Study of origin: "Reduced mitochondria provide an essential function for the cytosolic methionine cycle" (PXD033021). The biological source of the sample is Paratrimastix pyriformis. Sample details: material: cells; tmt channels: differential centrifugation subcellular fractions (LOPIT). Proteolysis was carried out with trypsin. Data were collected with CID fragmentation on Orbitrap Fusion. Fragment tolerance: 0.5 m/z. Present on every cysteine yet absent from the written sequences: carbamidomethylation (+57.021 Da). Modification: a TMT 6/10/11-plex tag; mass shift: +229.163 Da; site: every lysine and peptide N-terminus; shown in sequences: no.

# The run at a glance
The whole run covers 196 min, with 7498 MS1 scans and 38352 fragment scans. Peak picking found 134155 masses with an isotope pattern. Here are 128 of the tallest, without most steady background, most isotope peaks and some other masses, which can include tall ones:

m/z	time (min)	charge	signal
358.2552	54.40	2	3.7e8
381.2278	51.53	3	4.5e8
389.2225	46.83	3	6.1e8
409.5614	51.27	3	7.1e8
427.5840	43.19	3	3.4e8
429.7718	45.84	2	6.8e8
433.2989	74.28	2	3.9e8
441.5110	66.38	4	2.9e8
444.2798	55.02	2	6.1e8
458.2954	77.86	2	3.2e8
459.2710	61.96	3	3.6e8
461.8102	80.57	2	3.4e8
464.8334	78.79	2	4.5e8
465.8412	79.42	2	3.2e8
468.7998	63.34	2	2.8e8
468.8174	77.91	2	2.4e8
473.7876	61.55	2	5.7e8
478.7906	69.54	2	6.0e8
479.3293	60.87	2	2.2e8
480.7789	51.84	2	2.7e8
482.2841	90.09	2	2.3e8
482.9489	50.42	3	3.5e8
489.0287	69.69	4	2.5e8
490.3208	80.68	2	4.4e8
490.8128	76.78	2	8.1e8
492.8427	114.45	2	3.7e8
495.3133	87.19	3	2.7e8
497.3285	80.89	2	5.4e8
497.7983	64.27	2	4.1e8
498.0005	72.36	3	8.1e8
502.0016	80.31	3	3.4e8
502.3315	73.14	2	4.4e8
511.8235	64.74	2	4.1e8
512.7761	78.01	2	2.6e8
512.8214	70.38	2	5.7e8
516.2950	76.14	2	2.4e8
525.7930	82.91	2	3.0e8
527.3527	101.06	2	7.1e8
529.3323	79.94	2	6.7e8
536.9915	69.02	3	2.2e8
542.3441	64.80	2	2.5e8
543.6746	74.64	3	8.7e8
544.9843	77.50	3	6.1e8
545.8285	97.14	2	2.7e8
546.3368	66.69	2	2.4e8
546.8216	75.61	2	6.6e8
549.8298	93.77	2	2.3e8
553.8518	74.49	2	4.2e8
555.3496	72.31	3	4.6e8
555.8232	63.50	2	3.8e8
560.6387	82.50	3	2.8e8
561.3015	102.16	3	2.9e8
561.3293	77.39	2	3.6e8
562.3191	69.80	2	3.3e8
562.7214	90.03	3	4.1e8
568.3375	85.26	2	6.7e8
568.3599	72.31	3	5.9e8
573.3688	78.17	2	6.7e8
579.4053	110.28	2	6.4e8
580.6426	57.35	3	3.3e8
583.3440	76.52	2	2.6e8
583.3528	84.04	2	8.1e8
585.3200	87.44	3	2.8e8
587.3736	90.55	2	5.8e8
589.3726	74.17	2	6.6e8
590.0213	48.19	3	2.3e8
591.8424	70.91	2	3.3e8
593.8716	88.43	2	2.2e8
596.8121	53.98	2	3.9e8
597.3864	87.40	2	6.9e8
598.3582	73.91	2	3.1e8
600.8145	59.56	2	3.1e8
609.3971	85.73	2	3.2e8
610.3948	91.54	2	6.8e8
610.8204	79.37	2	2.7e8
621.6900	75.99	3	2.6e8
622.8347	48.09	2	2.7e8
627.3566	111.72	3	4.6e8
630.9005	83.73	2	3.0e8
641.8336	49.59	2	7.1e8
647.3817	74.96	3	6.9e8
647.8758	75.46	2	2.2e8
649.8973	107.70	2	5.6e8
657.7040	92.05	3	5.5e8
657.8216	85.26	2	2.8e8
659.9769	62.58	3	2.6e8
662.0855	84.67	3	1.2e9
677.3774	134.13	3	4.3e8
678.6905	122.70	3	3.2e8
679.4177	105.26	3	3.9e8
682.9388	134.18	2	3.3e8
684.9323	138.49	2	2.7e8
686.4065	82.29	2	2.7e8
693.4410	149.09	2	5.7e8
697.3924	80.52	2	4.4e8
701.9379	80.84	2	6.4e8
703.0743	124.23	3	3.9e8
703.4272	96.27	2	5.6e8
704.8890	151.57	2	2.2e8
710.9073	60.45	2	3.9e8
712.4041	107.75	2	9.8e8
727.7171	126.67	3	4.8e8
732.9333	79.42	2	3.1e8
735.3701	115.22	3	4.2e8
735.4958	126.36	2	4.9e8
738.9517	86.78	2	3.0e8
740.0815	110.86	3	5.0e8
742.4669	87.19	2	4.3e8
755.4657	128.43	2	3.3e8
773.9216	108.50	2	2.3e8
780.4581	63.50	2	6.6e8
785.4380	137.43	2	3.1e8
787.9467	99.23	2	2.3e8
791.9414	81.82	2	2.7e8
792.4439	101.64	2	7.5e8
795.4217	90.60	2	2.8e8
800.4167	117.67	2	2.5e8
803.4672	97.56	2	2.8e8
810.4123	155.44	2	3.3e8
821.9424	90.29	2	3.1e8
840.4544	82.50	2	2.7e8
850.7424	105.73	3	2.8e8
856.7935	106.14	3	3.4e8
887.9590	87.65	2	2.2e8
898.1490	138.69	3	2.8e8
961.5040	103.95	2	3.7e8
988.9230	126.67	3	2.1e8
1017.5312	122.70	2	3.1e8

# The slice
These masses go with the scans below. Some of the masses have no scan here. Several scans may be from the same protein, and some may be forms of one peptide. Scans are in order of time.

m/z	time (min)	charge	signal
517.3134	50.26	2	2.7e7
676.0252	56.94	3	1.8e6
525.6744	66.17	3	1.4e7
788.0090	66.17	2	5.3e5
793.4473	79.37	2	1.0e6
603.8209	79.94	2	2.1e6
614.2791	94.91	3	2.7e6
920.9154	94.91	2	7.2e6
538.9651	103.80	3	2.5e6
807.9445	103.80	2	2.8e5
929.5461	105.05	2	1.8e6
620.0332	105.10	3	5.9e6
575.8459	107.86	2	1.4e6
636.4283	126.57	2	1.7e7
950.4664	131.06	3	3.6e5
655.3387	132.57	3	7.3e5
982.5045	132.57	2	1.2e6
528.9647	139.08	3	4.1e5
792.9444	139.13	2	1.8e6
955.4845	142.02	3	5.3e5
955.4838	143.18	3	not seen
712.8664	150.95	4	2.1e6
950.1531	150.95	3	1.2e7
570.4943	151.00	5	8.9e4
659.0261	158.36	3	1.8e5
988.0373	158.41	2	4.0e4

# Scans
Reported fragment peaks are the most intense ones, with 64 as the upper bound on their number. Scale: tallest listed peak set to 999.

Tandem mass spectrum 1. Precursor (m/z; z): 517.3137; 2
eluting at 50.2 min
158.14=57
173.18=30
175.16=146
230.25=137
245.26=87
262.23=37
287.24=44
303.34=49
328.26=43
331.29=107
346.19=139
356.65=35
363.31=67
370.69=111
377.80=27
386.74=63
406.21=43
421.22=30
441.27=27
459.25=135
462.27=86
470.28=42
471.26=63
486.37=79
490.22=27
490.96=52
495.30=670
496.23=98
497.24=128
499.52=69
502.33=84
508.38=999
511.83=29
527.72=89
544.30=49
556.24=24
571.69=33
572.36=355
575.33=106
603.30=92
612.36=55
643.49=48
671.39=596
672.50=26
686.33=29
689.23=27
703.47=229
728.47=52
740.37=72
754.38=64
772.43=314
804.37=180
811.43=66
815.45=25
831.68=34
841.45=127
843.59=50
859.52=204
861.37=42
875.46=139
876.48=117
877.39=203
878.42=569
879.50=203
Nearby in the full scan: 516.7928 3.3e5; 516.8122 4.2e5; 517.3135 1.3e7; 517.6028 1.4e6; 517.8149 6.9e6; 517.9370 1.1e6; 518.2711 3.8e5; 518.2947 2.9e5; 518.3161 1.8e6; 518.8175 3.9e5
Leading candidate: TQLVTSR
Confidence: almost certain, 99%
Protein: Cell division control protein 48 E (PAPYR_6990, A0ABQ8UE22)
Assignments:
158.14	y1-NH3
175.16	y1
262.23	y2
303.34	a1
331.29	b1
346.19	y3-NH3
363.31	y3
441.27	b2-H2O
459.25	b2
462.27	y4
508.38	precursor-H2O(2+)
544.30	a3
572.36	b3
575.33	y5
671.39	b4
672.50	b4 M+1
686.33	y6-NH3
703.47	y6
754.38	b5-H2O
772.43	b5
841.45	b6-H2O
859.52	b6

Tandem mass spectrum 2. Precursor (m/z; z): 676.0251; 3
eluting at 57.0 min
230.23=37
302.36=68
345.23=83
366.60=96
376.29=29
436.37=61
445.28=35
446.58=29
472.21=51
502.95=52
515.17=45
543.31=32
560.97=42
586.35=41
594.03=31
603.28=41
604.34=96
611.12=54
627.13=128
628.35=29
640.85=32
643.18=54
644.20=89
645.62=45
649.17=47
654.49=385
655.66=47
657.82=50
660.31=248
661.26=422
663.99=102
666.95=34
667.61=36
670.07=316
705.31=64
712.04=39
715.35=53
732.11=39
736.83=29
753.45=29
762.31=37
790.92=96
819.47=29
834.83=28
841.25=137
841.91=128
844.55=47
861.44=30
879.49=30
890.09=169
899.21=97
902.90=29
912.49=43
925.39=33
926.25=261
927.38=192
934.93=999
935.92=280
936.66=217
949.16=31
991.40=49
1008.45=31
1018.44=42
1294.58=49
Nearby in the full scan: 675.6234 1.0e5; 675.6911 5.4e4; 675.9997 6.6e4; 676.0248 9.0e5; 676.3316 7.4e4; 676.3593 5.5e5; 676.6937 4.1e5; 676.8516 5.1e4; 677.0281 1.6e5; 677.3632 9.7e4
Leading candidate: DTGTTGQQFEEAKR
Confidence: almost certain, 99%
Protein: Kinesin-like protein (PAPYR_7349, A0ABQ8UK85)
Assignments:
345.23	b1
366.60	y4(2+)
603.28	y3
604.34	b4
661.26	y9(2+)
670.07	precursor-H2O(3+)
705.31	b5
712.04	y10(2+)
790.92	y12(2+)
841.25	y13(2+)
844.55	y5-NH3
861.44	y5
926.25	b13(2+)
1008.45	y6
1018.44	b8
1294.58	b10

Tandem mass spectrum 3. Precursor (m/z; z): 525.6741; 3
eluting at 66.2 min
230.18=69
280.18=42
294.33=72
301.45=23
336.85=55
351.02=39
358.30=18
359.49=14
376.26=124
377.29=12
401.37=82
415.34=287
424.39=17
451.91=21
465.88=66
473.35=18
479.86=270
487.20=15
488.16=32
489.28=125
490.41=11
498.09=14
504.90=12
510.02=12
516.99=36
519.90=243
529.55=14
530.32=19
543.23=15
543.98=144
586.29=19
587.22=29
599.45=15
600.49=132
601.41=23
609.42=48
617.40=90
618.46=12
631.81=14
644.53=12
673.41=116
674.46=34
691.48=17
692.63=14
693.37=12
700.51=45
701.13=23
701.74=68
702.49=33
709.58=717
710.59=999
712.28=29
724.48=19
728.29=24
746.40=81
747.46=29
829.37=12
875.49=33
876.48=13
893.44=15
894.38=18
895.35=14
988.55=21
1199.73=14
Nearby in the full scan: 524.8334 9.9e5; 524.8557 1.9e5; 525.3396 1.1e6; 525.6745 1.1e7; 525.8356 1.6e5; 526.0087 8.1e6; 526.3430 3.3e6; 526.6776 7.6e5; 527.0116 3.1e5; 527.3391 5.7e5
Leading candidate: KIEEQLK
Confidence: almost certain, 99%
Protein: COP9 signalosome complex subunit 7b (PAPYR_3874, A0ABQ8ULT3)
Assignments:
294.33	b1(2+)
376.26	y1
377.29	y1 M+1
415.34	b3(2+)
479.86	b4(2+)
489.28	y2
490.41	y2 M+1
519.90	precursor-H2O(3+)
543.98	b5(2+)
600.49	b6(2+)
617.40	y3
618.46	y3 M+1
700.51	b2
746.40	y4
747.46	y4 M+1
875.49	y5
876.48	y5 M+1
988.55	y6
1199.73	b6

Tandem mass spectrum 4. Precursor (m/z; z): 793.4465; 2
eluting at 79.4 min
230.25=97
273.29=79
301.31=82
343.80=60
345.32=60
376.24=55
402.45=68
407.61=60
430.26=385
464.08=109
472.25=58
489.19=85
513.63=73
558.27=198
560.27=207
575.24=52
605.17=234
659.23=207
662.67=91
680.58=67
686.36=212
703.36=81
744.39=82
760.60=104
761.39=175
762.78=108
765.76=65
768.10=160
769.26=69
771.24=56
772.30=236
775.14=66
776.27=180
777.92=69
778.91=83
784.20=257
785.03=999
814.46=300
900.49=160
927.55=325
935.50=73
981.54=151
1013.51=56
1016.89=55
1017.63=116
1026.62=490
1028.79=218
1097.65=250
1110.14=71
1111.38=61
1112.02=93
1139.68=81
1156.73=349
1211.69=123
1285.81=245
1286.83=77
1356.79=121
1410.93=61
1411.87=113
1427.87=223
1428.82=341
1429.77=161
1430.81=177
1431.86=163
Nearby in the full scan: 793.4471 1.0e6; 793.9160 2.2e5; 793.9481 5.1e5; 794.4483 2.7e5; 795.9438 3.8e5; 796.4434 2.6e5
Leading candidate: AEQQQLVANLSR
Confidence: almost certain, 99%
Protein: Uncharacterized protein (PAPYR_10568, A0ABQ8U9W2)
Assignments:
273.29	a1
301.31	b1
402.45	a2
430.26	b2
472.25	y4-NH3
489.19	y4
558.27	b3
560.27	y5
659.23	y6
686.36	b4
772.30	y7
814.46	b5
900.49	y8
927.55	b6
1026.62	b7
1028.79	y9
1097.65	b8
1139.68	y10-NH3
1156.73	y10
1211.69	b9
1285.81	y11
1286.83	y11 M+1
1411.87	b11

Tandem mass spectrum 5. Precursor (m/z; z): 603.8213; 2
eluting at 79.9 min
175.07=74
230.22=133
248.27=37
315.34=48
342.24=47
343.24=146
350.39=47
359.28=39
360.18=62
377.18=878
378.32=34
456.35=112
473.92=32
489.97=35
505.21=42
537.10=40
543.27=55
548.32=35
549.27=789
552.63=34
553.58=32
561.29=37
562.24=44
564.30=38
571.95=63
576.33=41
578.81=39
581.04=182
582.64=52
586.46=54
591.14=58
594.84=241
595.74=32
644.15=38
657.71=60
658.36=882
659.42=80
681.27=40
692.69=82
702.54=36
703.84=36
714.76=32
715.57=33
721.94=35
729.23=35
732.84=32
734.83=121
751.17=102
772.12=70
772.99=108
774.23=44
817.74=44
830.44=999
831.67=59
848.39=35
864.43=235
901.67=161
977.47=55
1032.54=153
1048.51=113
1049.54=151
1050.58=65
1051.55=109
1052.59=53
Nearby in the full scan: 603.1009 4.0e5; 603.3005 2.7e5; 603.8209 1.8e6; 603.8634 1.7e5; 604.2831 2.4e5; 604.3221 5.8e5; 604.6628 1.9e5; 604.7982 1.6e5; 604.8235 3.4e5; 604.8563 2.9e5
Leading candidate: LLSDGDAMR
Confidence: almost certain, 99%
Protein: Kinesin-like protein (PAPYR_7349, A0ABQ8UK85)
Assignments:
175.07	y1
315.34	a1
343.24	b1
360.18	y3-NH3
377.18	y3
378.32	y3 M+1
456.35	b2
543.27	b3
549.27	y5
594.84	precursor-H2O(2+)
658.36	b4
659.42	b4 M+1
751.17	y7
830.44	b6
864.43	y8
901.67	b7
1032.54	b8

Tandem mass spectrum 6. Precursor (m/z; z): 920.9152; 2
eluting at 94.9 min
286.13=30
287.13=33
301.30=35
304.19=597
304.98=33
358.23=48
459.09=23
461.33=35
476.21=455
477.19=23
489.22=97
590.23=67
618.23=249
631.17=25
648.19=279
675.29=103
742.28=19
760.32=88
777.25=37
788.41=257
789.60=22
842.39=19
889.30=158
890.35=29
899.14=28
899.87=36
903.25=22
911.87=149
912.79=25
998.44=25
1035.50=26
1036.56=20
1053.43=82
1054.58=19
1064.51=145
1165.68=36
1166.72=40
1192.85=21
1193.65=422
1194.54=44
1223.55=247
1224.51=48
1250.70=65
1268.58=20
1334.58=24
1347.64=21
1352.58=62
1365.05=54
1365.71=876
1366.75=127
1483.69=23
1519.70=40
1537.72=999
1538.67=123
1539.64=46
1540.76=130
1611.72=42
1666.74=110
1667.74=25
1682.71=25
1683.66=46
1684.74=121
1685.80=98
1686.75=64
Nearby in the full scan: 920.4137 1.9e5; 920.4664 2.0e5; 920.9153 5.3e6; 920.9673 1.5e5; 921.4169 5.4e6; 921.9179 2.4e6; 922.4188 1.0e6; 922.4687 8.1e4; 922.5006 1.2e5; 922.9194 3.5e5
Leading candidate: AGMEGLEFEGDGDER
Confidence: almost certain, 99%
Protein: COP9 signalosome complex subunit 7b (PAPYR_3874, A0ABQ8ULT3)
Assignments:
286.13	y2-H2O
287.13	y2-NH3
301.30	b1
304.19	y2
358.23	b2
461.33	a3
476.21	y4
477.19	y4 M+1
489.22	b3
618.23	b4
631.17	y6-NH3
648.19	y6
675.29	b5
760.32	y7-NH3
777.25	y7
788.41	b6
789.60	b6 M+1
911.87	precursor-H2O(2+)
1035.50	y9-H2O
1053.43	y9
1054.58	y9 M+1
1064.51	b8
1165.68	a9
1193.65	b9
1194.54	b9 M+1
1223.55	y11
1224.51	y11 M+1
1250.70	b10
1334.58	y12-H2O
1347.64	b11-H2O
1352.58	y12
1365.71	b11
1366.75	b11 M+1
1483.69	y13
1519.70	b13-H2O
1537.72	b13
1538.67	b13 M+1
1540.76	y14
1666.74	b14
1667.74	b14 M+1

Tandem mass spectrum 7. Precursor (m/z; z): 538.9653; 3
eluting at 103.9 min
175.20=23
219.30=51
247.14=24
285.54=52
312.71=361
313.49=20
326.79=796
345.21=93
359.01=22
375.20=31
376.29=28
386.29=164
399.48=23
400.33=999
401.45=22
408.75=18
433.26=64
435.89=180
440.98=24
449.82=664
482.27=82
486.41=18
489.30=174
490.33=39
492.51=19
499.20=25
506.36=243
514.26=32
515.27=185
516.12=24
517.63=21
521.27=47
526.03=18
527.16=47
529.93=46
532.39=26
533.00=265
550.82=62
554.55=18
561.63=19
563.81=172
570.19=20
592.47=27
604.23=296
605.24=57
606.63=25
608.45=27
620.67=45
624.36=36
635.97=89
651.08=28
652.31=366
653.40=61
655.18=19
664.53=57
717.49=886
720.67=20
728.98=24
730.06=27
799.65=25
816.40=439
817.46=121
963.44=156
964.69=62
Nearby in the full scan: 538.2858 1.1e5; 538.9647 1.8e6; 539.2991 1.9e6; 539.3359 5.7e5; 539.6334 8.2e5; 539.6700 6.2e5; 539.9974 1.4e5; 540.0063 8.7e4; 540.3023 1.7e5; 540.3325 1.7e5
Leading candidate: DLGHFVLDNSLR
Confidence: almost certain, 99%
Protein: Kinesin-like protein (PAPYR_7349, A0ABQ8UK85)
Assignments:
175.20	y1
326.79	b4(2+)
345.21	b1
375.20	y3
400.33	b5(2+)
449.82	b6(2+)
482.27	y8(2+)
489.30	y4
490.33	y4 M+1
506.36	b7(2+)
515.27	b3
516.12	b3 M+1
533.00	precursor-H2O(3+)
550.82	y9(2+)
563.81	b8(2+)
604.23	y5
605.24	y5 M+1
624.36	a4
635.97	y11(2+)
652.31	b4
653.40	b4 M+1
664.53	b10(2+)
717.49	y6
816.40	y7
817.46	y7 M+1
963.44	y8

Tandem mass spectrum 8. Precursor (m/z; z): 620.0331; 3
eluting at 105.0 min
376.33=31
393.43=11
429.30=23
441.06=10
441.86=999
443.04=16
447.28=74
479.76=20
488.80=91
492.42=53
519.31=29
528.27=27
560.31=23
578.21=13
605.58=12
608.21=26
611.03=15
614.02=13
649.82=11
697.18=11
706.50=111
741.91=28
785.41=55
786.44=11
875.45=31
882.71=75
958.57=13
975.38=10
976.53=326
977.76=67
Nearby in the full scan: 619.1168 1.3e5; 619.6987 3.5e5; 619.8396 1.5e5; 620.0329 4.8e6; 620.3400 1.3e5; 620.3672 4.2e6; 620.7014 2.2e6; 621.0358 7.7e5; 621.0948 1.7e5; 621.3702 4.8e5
Leading candidate: ANYPSLTPPQIAK
Confidence: almost certain, 99%
Protein: COP9 signalosome complex subunit 7b (PAPYR_3874, A0ABQ8ULT3)
Assignments:
376.33	y1
441.86	y6(2+)
447.28	y2
479.76	b7-H2O(2+)
488.80	b7(2+)
492.42	y7(2+)
528.27	b8-H2O(2+)
706.50	b11(2+)
741.91	b12(2+)
785.41	y5
786.44	y5 M+1
875.45	b6
882.71	y6
976.53	b7

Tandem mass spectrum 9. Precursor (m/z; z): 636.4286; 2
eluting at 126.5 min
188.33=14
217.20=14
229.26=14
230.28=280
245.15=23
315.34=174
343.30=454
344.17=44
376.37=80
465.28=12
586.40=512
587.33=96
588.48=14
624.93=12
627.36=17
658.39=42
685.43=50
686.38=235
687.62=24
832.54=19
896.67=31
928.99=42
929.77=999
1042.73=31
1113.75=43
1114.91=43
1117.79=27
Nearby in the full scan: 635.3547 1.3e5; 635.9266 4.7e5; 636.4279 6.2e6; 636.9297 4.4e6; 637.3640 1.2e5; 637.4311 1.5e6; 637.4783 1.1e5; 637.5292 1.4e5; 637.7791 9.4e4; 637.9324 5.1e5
Leading candidate: LPFVPIK
Confidence: almost certain, 99%
Protein: Calcium load-activated calcium channel (PAPYR_5230, A0ABQ8UKJ5)
Assignments:
315.34	a1
343.30	b1
376.37	y1
586.40	y3
658.39	a4
685.43	y4
686.38	b4
896.67	b6
929.77	y6

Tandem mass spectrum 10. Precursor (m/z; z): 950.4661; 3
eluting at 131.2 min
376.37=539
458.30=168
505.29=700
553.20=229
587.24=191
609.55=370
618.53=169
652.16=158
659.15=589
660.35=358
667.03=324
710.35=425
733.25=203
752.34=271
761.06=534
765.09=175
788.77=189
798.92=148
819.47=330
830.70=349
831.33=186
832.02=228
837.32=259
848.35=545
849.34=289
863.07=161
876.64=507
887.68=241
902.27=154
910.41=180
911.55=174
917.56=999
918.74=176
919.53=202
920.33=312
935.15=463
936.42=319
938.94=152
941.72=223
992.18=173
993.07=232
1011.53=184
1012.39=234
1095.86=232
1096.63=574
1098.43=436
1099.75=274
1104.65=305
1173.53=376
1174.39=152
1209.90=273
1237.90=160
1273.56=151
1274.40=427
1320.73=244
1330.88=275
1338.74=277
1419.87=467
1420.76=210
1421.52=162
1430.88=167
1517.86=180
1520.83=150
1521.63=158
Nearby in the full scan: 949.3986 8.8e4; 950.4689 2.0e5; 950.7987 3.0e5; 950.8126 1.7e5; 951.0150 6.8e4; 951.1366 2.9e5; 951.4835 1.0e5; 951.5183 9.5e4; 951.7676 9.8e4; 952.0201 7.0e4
Leading candidate: TGPYVEDLSEVTCASYDDIEK
Confidence: almost certain, 99%
Protein: Kinesin-like protein (PAPYR_7349, A0ABQ8UK85)
Assignments:
376.37	y1
505.29	y2
618.53	y3
652.16	b10-H2O(2+)
710.35	b11(2+)
733.25	y4
761.06	b12(2+)
832.02	b13-H2O(2+)
848.35	y5
849.34	y5 M+1
876.64	b14(2+) or b6
920.33	b15(2+)
1011.53	y6
1098.43	y7
1104.65	b8
1237.90	b20(2+)
1320.73	b10
1419.87	b11
1420.76	b11 M+1
1430.88	y10
1520.83	b12
1521.63	b12 M+1

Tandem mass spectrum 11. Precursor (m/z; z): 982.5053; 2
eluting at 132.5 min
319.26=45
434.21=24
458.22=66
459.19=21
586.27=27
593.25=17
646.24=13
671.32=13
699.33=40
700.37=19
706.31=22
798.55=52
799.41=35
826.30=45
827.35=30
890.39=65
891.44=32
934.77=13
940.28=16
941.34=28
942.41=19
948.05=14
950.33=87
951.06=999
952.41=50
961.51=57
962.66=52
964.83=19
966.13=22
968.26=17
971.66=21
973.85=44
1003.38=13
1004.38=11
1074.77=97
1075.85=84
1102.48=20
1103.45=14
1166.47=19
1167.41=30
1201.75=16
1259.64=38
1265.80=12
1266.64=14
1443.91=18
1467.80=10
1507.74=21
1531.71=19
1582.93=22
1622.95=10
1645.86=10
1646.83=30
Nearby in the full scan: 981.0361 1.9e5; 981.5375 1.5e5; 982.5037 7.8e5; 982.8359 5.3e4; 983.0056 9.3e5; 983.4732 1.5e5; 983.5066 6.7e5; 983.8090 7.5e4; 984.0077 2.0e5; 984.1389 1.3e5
Leading candidate: LDQLVYIPM[Oxidation]PDDGSR
Confidence: almost certain, 99%
Protein: Cell division control protein 48 E (PAPYR_6990, A0ABQ8UE22)
Assignments:
319.26	y3
434.21	y4
458.22	b2
459.19	b2 M+1
586.27	b3
646.24	y6
699.33	b4
700.37	b4 M+1
798.55	b5
890.39	y8
891.44	y8 M+1
961.51	b6
1074.77	b7
1645.86	b12

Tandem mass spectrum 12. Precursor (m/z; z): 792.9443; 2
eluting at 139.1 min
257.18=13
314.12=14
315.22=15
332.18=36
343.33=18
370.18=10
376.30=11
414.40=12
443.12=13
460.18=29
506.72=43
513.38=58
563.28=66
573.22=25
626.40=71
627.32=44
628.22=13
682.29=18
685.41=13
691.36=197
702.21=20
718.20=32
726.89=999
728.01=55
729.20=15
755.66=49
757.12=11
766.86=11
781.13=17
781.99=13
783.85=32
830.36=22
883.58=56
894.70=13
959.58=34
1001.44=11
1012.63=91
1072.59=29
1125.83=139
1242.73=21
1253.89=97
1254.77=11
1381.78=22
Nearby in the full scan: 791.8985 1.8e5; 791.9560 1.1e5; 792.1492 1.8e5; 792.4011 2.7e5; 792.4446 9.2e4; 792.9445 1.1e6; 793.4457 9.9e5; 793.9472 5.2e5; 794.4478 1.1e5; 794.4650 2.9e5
Leading candidate: IAVIEQELQQAN
Confidence: almost certain, 99%
Protein: Calcium load-activated calcium channel (PAPYR_5230, A0ABQ8UKJ5)
Assignments:
332.18	y3
460.18	y4
513.38	b3
573.22	y5
626.40	b4
755.66	b5
783.85	precursor-H2O(2+)
830.36	y7
883.58	b6
959.58	y8
1012.63	b7
1072.59	y9
1125.83	b8
1242.73	y11
1253.89	b9
1254.77	b9 M+1
1381.78	b10

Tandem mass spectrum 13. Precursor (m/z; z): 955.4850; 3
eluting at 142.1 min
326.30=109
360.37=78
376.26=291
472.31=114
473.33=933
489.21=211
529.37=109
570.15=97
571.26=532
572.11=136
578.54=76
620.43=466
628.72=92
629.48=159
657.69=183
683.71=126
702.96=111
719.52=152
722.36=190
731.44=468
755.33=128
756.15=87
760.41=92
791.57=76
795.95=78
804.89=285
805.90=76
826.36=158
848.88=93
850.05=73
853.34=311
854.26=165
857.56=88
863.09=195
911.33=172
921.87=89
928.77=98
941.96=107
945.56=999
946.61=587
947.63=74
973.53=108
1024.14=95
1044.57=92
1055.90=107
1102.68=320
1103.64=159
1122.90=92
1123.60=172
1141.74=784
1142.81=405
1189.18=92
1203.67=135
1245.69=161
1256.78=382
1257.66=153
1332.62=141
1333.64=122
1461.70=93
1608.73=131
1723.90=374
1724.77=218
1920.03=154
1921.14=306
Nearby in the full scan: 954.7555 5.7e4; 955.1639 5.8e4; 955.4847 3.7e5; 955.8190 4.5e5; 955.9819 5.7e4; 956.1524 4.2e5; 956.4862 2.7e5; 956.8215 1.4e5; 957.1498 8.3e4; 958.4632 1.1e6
Leading candidate: ELGPEAM[Oxidation]ETEEFDPVPEVMIK
Confidence: almost certain, 99%
Protein: Cell division control protein 48 E (PAPYR_6990, A0ABQ8UE22)
Assignments:
360.37	y4(2+)
376.26	y1
472.31	b2
473.33	y6(2+)
529.37	b3
571.26	y8(2+)
620.43	y3
719.52	y4
722.36	b11-H2O(2+)
731.44	b11(2+)
755.33	b5
795.95	b12-H2O(2+)
804.89	b12(2+)
826.36	b6
853.34	b13-H2O(2+)
911.33	b14(2+)
945.56	y6
973.53	b7
1044.57	y7
1055.90	y16(2+)
1102.68	b8
1103.64	b8 M+1
1122.90	b18(2+)
1141.74	y8
1142.81	y8 M+1
1203.67	b9
1256.78	y9
1257.66	y9 M+1
1332.62	b10
1333.64	b10 M+1
1461.70	b11
1608.73	b12
1723.90	b13
1724.77	b13 M+1
1920.03	b15

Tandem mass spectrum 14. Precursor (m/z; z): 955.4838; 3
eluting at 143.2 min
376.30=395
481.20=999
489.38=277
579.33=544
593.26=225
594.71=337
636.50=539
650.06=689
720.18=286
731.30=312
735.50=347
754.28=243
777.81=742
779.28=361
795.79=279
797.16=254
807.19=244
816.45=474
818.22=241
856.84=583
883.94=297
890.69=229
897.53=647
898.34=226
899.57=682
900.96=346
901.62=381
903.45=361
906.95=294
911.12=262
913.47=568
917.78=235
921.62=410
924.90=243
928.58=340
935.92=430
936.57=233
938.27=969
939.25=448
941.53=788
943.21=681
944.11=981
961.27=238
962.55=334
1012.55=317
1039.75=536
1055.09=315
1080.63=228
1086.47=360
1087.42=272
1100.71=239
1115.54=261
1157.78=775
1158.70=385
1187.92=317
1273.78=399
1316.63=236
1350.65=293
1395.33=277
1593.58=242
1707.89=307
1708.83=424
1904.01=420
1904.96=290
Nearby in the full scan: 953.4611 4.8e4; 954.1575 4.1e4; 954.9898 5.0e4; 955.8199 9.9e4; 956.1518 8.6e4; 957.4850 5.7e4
Leading candidate: ELGPEAMETEEFDPVPEVM[Oxidation]IK
Confidence: almost certain, 99%
Protein: Cell division control protein 48 E (PAPYR_6990, A0ABQ8UE22)
Assignments:
376.30	y1
489.38	y2
636.50	y3
650.06	b10-H2O(2+)
735.50	y4
797.16	b12(2+)
1086.47	b8
1087.42	b8 M+1
1157.78	y8
1158.70	y8 M+1
1316.63	b10
1707.89	b13
1904.01	b15
1904.96	b15 M+1

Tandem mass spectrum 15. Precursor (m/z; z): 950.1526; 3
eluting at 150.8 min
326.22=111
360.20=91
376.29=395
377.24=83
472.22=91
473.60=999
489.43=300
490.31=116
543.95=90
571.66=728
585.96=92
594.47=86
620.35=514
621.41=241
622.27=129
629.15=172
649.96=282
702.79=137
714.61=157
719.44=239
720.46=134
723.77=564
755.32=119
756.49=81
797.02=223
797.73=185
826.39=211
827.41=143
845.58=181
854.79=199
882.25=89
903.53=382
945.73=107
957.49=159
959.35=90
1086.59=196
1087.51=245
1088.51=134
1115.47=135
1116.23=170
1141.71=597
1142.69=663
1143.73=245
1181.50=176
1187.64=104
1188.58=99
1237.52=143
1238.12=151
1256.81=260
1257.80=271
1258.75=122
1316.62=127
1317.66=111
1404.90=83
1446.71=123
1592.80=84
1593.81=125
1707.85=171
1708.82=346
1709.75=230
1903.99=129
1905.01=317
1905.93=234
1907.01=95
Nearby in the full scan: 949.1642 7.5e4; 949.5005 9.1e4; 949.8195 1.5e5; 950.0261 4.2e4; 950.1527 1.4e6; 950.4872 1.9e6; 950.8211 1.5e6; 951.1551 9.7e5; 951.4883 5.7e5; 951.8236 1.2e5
Against scan 14, the neutral mass is about 15.99 Da lighter. The peaks in common include that scan's b8, b10, b12(2+), b13, b15, y1 and y2. Shifted by that mass: scan 14's y3 to 620.35, y4 to 719.44, y8 to 1141.71.
Leading candidate: ELGPEAMETEEFDPVPEVMIK
Confidence: almost certain, 99%
Protein: Cell division control protein 48 E (PAPYR_6990, A0ABQ8UE22)
Assignments:
360.20	y4(2+)
376.29	y1
377.24	y1 M+1
472.22	b2
473.60	y6(2+)
489.43	y2
490.31	y2 M+1
543.95	b8(2+)
571.66	y8(2+)
594.47	b9(2+)
620.35	y3
621.41	y3 M+1
629.15	y9(2+)
649.96	b10-H2O(2+)
702.79	y10(2+)
719.44	y4
720.46	y4 M+1
723.77	b11(2+)
755.32	b5
797.02	b12(2+)
826.39	b6
827.41	b6 M+1
845.58	b13-H2O(2+)
854.79	b13(2+)
882.25	y13(2+)
957.49	b7
1086.59	b8
1115.47	b18(2+)
1141.71	y8
1187.64	b9
1256.81	y9
1316.62	b10
1317.66	b10 M+1
1592.80	b12
1707.85	b13
1903.99	b15

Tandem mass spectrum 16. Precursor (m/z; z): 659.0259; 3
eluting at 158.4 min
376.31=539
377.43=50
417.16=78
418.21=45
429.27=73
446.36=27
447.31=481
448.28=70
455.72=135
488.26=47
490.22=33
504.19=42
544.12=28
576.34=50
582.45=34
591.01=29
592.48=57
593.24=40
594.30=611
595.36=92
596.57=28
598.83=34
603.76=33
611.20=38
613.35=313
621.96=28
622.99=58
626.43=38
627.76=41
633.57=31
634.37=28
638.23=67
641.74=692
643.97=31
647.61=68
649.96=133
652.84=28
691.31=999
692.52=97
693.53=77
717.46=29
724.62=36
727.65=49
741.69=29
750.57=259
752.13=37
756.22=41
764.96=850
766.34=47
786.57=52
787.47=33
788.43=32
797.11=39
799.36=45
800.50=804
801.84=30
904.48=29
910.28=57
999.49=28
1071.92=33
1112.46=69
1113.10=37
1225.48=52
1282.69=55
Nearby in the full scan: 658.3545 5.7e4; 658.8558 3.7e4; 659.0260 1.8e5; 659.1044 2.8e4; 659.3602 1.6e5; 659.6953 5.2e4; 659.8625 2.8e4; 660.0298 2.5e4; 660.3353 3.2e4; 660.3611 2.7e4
Leading candidate: DFSSMISDIGVFAK
Confidence: almost certain, 99%
Protein: Symplekin C-terminal domain-containing protein (PAPYR_1287, A0ABQ8UXK0)
Assignments:
376.31	y1
377.43	y1 M+1
447.31	y2
448.28	y2 M+1
455.72	b6(2+)
594.30	y3
595.36	y3 M+1
613.35	b9(2+)
641.74	b10(2+)
691.31	b11(2+)
750.57	y5
764.96	b12(2+)
800.50	b13(2+)
1112.46	b8
1225.48	b9
1282.69	b10

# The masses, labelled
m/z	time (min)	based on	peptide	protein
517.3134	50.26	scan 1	TQLVTSR	Cell division control protein 48 E (A0ABQ8UE22)
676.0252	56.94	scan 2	DTGTTGQQFEEAKR	Kinesin-like protein (A0ABQ8UK85)
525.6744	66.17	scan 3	KIEEQLK	COP9 signalosome complex subunit 7b (A0ABQ8ULT3)
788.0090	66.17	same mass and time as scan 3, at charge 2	KIEEQLK	COP9 signalosome complex subunit 7b (A0ABQ8ULT3)
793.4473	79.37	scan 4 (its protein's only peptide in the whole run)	AEQQQLVANLSR	Uncharacterized protein (A0ABQ8U9W2) (rests on one peptide)
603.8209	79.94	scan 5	LLSDGDAMR	Kinesin-like protein (A0ABQ8UK85)
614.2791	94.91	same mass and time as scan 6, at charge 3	AGMEGLEFEGDGDER	COP9 signalosome complex subunit 7b (A0ABQ8ULT3)
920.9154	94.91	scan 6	AGMEGLEFEGDGDER	COP9 signalosome complex subunit 7b (A0ABQ8ULT3)
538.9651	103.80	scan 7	DLGHFVLDNSLR	Kinesin-like protein (A0ABQ8UK85)
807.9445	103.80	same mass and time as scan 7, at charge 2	DLGHFVLDNSLR	Kinesin-like protein (A0ABQ8UK85)
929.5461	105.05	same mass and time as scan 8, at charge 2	ANYPSLTPPQIAK	COP9 signalosome complex subunit 7b (A0ABQ8ULT3)
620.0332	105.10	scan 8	ANYPSLTPPQIAK	COP9 signalosome complex subunit 7b (A0ABQ8ULT3)
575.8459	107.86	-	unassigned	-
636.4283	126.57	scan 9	LPFVPIK	Calcium load-activated calcium channel (A0ABQ8UKJ5)
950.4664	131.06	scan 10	TGPYVEDLSEVTCASYDDIEK	Kinesin-like protein (A0ABQ8UK85)
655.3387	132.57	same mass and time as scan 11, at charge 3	LDQLVYIPM[Oxidation]PDDGSR	Cell division control protein 48 E (A0ABQ8UE22)
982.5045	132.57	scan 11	LDQLVYIPM[Oxidation]PDDGSR	Cell division control protein 48 E (A0ABQ8UE22)
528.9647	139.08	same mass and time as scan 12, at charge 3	IAVIEQELQQAN	Calcium load-activated calcium channel (A0ABQ8UKJ5)
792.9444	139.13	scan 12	IAVIEQELQQAN	Calcium load-activated calcium channel (A0ABQ8UKJ5)
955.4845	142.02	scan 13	ELGPEAM[Oxidation]ETEEFDPVPEVMIK	Cell division control protein 48 E (A0ABQ8UE22)
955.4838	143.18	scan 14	ELGPEAMETEEFDPVPEVM[Oxidation]IK	Cell division control protein 48 E (A0ABQ8UE22)
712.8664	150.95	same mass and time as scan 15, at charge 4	ELGPEAMETEEFDPVPEVMIK	Cell division control protein 48 E (A0ABQ8UE22)
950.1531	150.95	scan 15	ELGPEAMETEEFDPVPEVMIK	Cell division control protein 48 E (A0ABQ8UE22)
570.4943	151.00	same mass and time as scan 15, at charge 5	ELGPEAMETEEFDPVPEVMIK	Cell division control protein 48 E (A0ABQ8UE22)
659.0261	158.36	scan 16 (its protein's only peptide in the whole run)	DFSSMISDIGVFAK	Symplekin C-terminal domain-containing protein (A0ABQ8UXK0) (rests on one peptide)
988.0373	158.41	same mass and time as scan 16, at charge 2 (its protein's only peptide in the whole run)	DFSSMISDIGVFAK	Symplekin C-terminal domain-containing protein (A0ABQ8UXK0) (rests on one peptide)

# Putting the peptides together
- Scans 1, 11, 13, 14 and 15: 3 peptides of Cell division control protein 48 E (PAPYR_6990, A0ABQ8UE22). These scans cover residues 705-719, 778-798 and 824-830 of its 864 residues.
- Scans 2, 5, 7 and 10: 4 peptides of Kinesin-like protein (PAPYR_7349, A0ABQ8UK85). These scans cover residues 91-102, 192-221 and 278-291 of its 381 residues.
- Scans 3, 6 and 8: 3 peptides of COP9 signalosome complex subunit 7b (PAPYR_3874, A0ABQ8ULT3). These scans cover residues 81-93, 185-191 and 240-254 of its 262 residues.
- Scans 9 and 12: 2 peptides of Calcium load-activated calcium channel (PAPYR_5230, A0ABQ8UKJ5). These scans cover residues 66-77 and 114-120 of its 180 residues.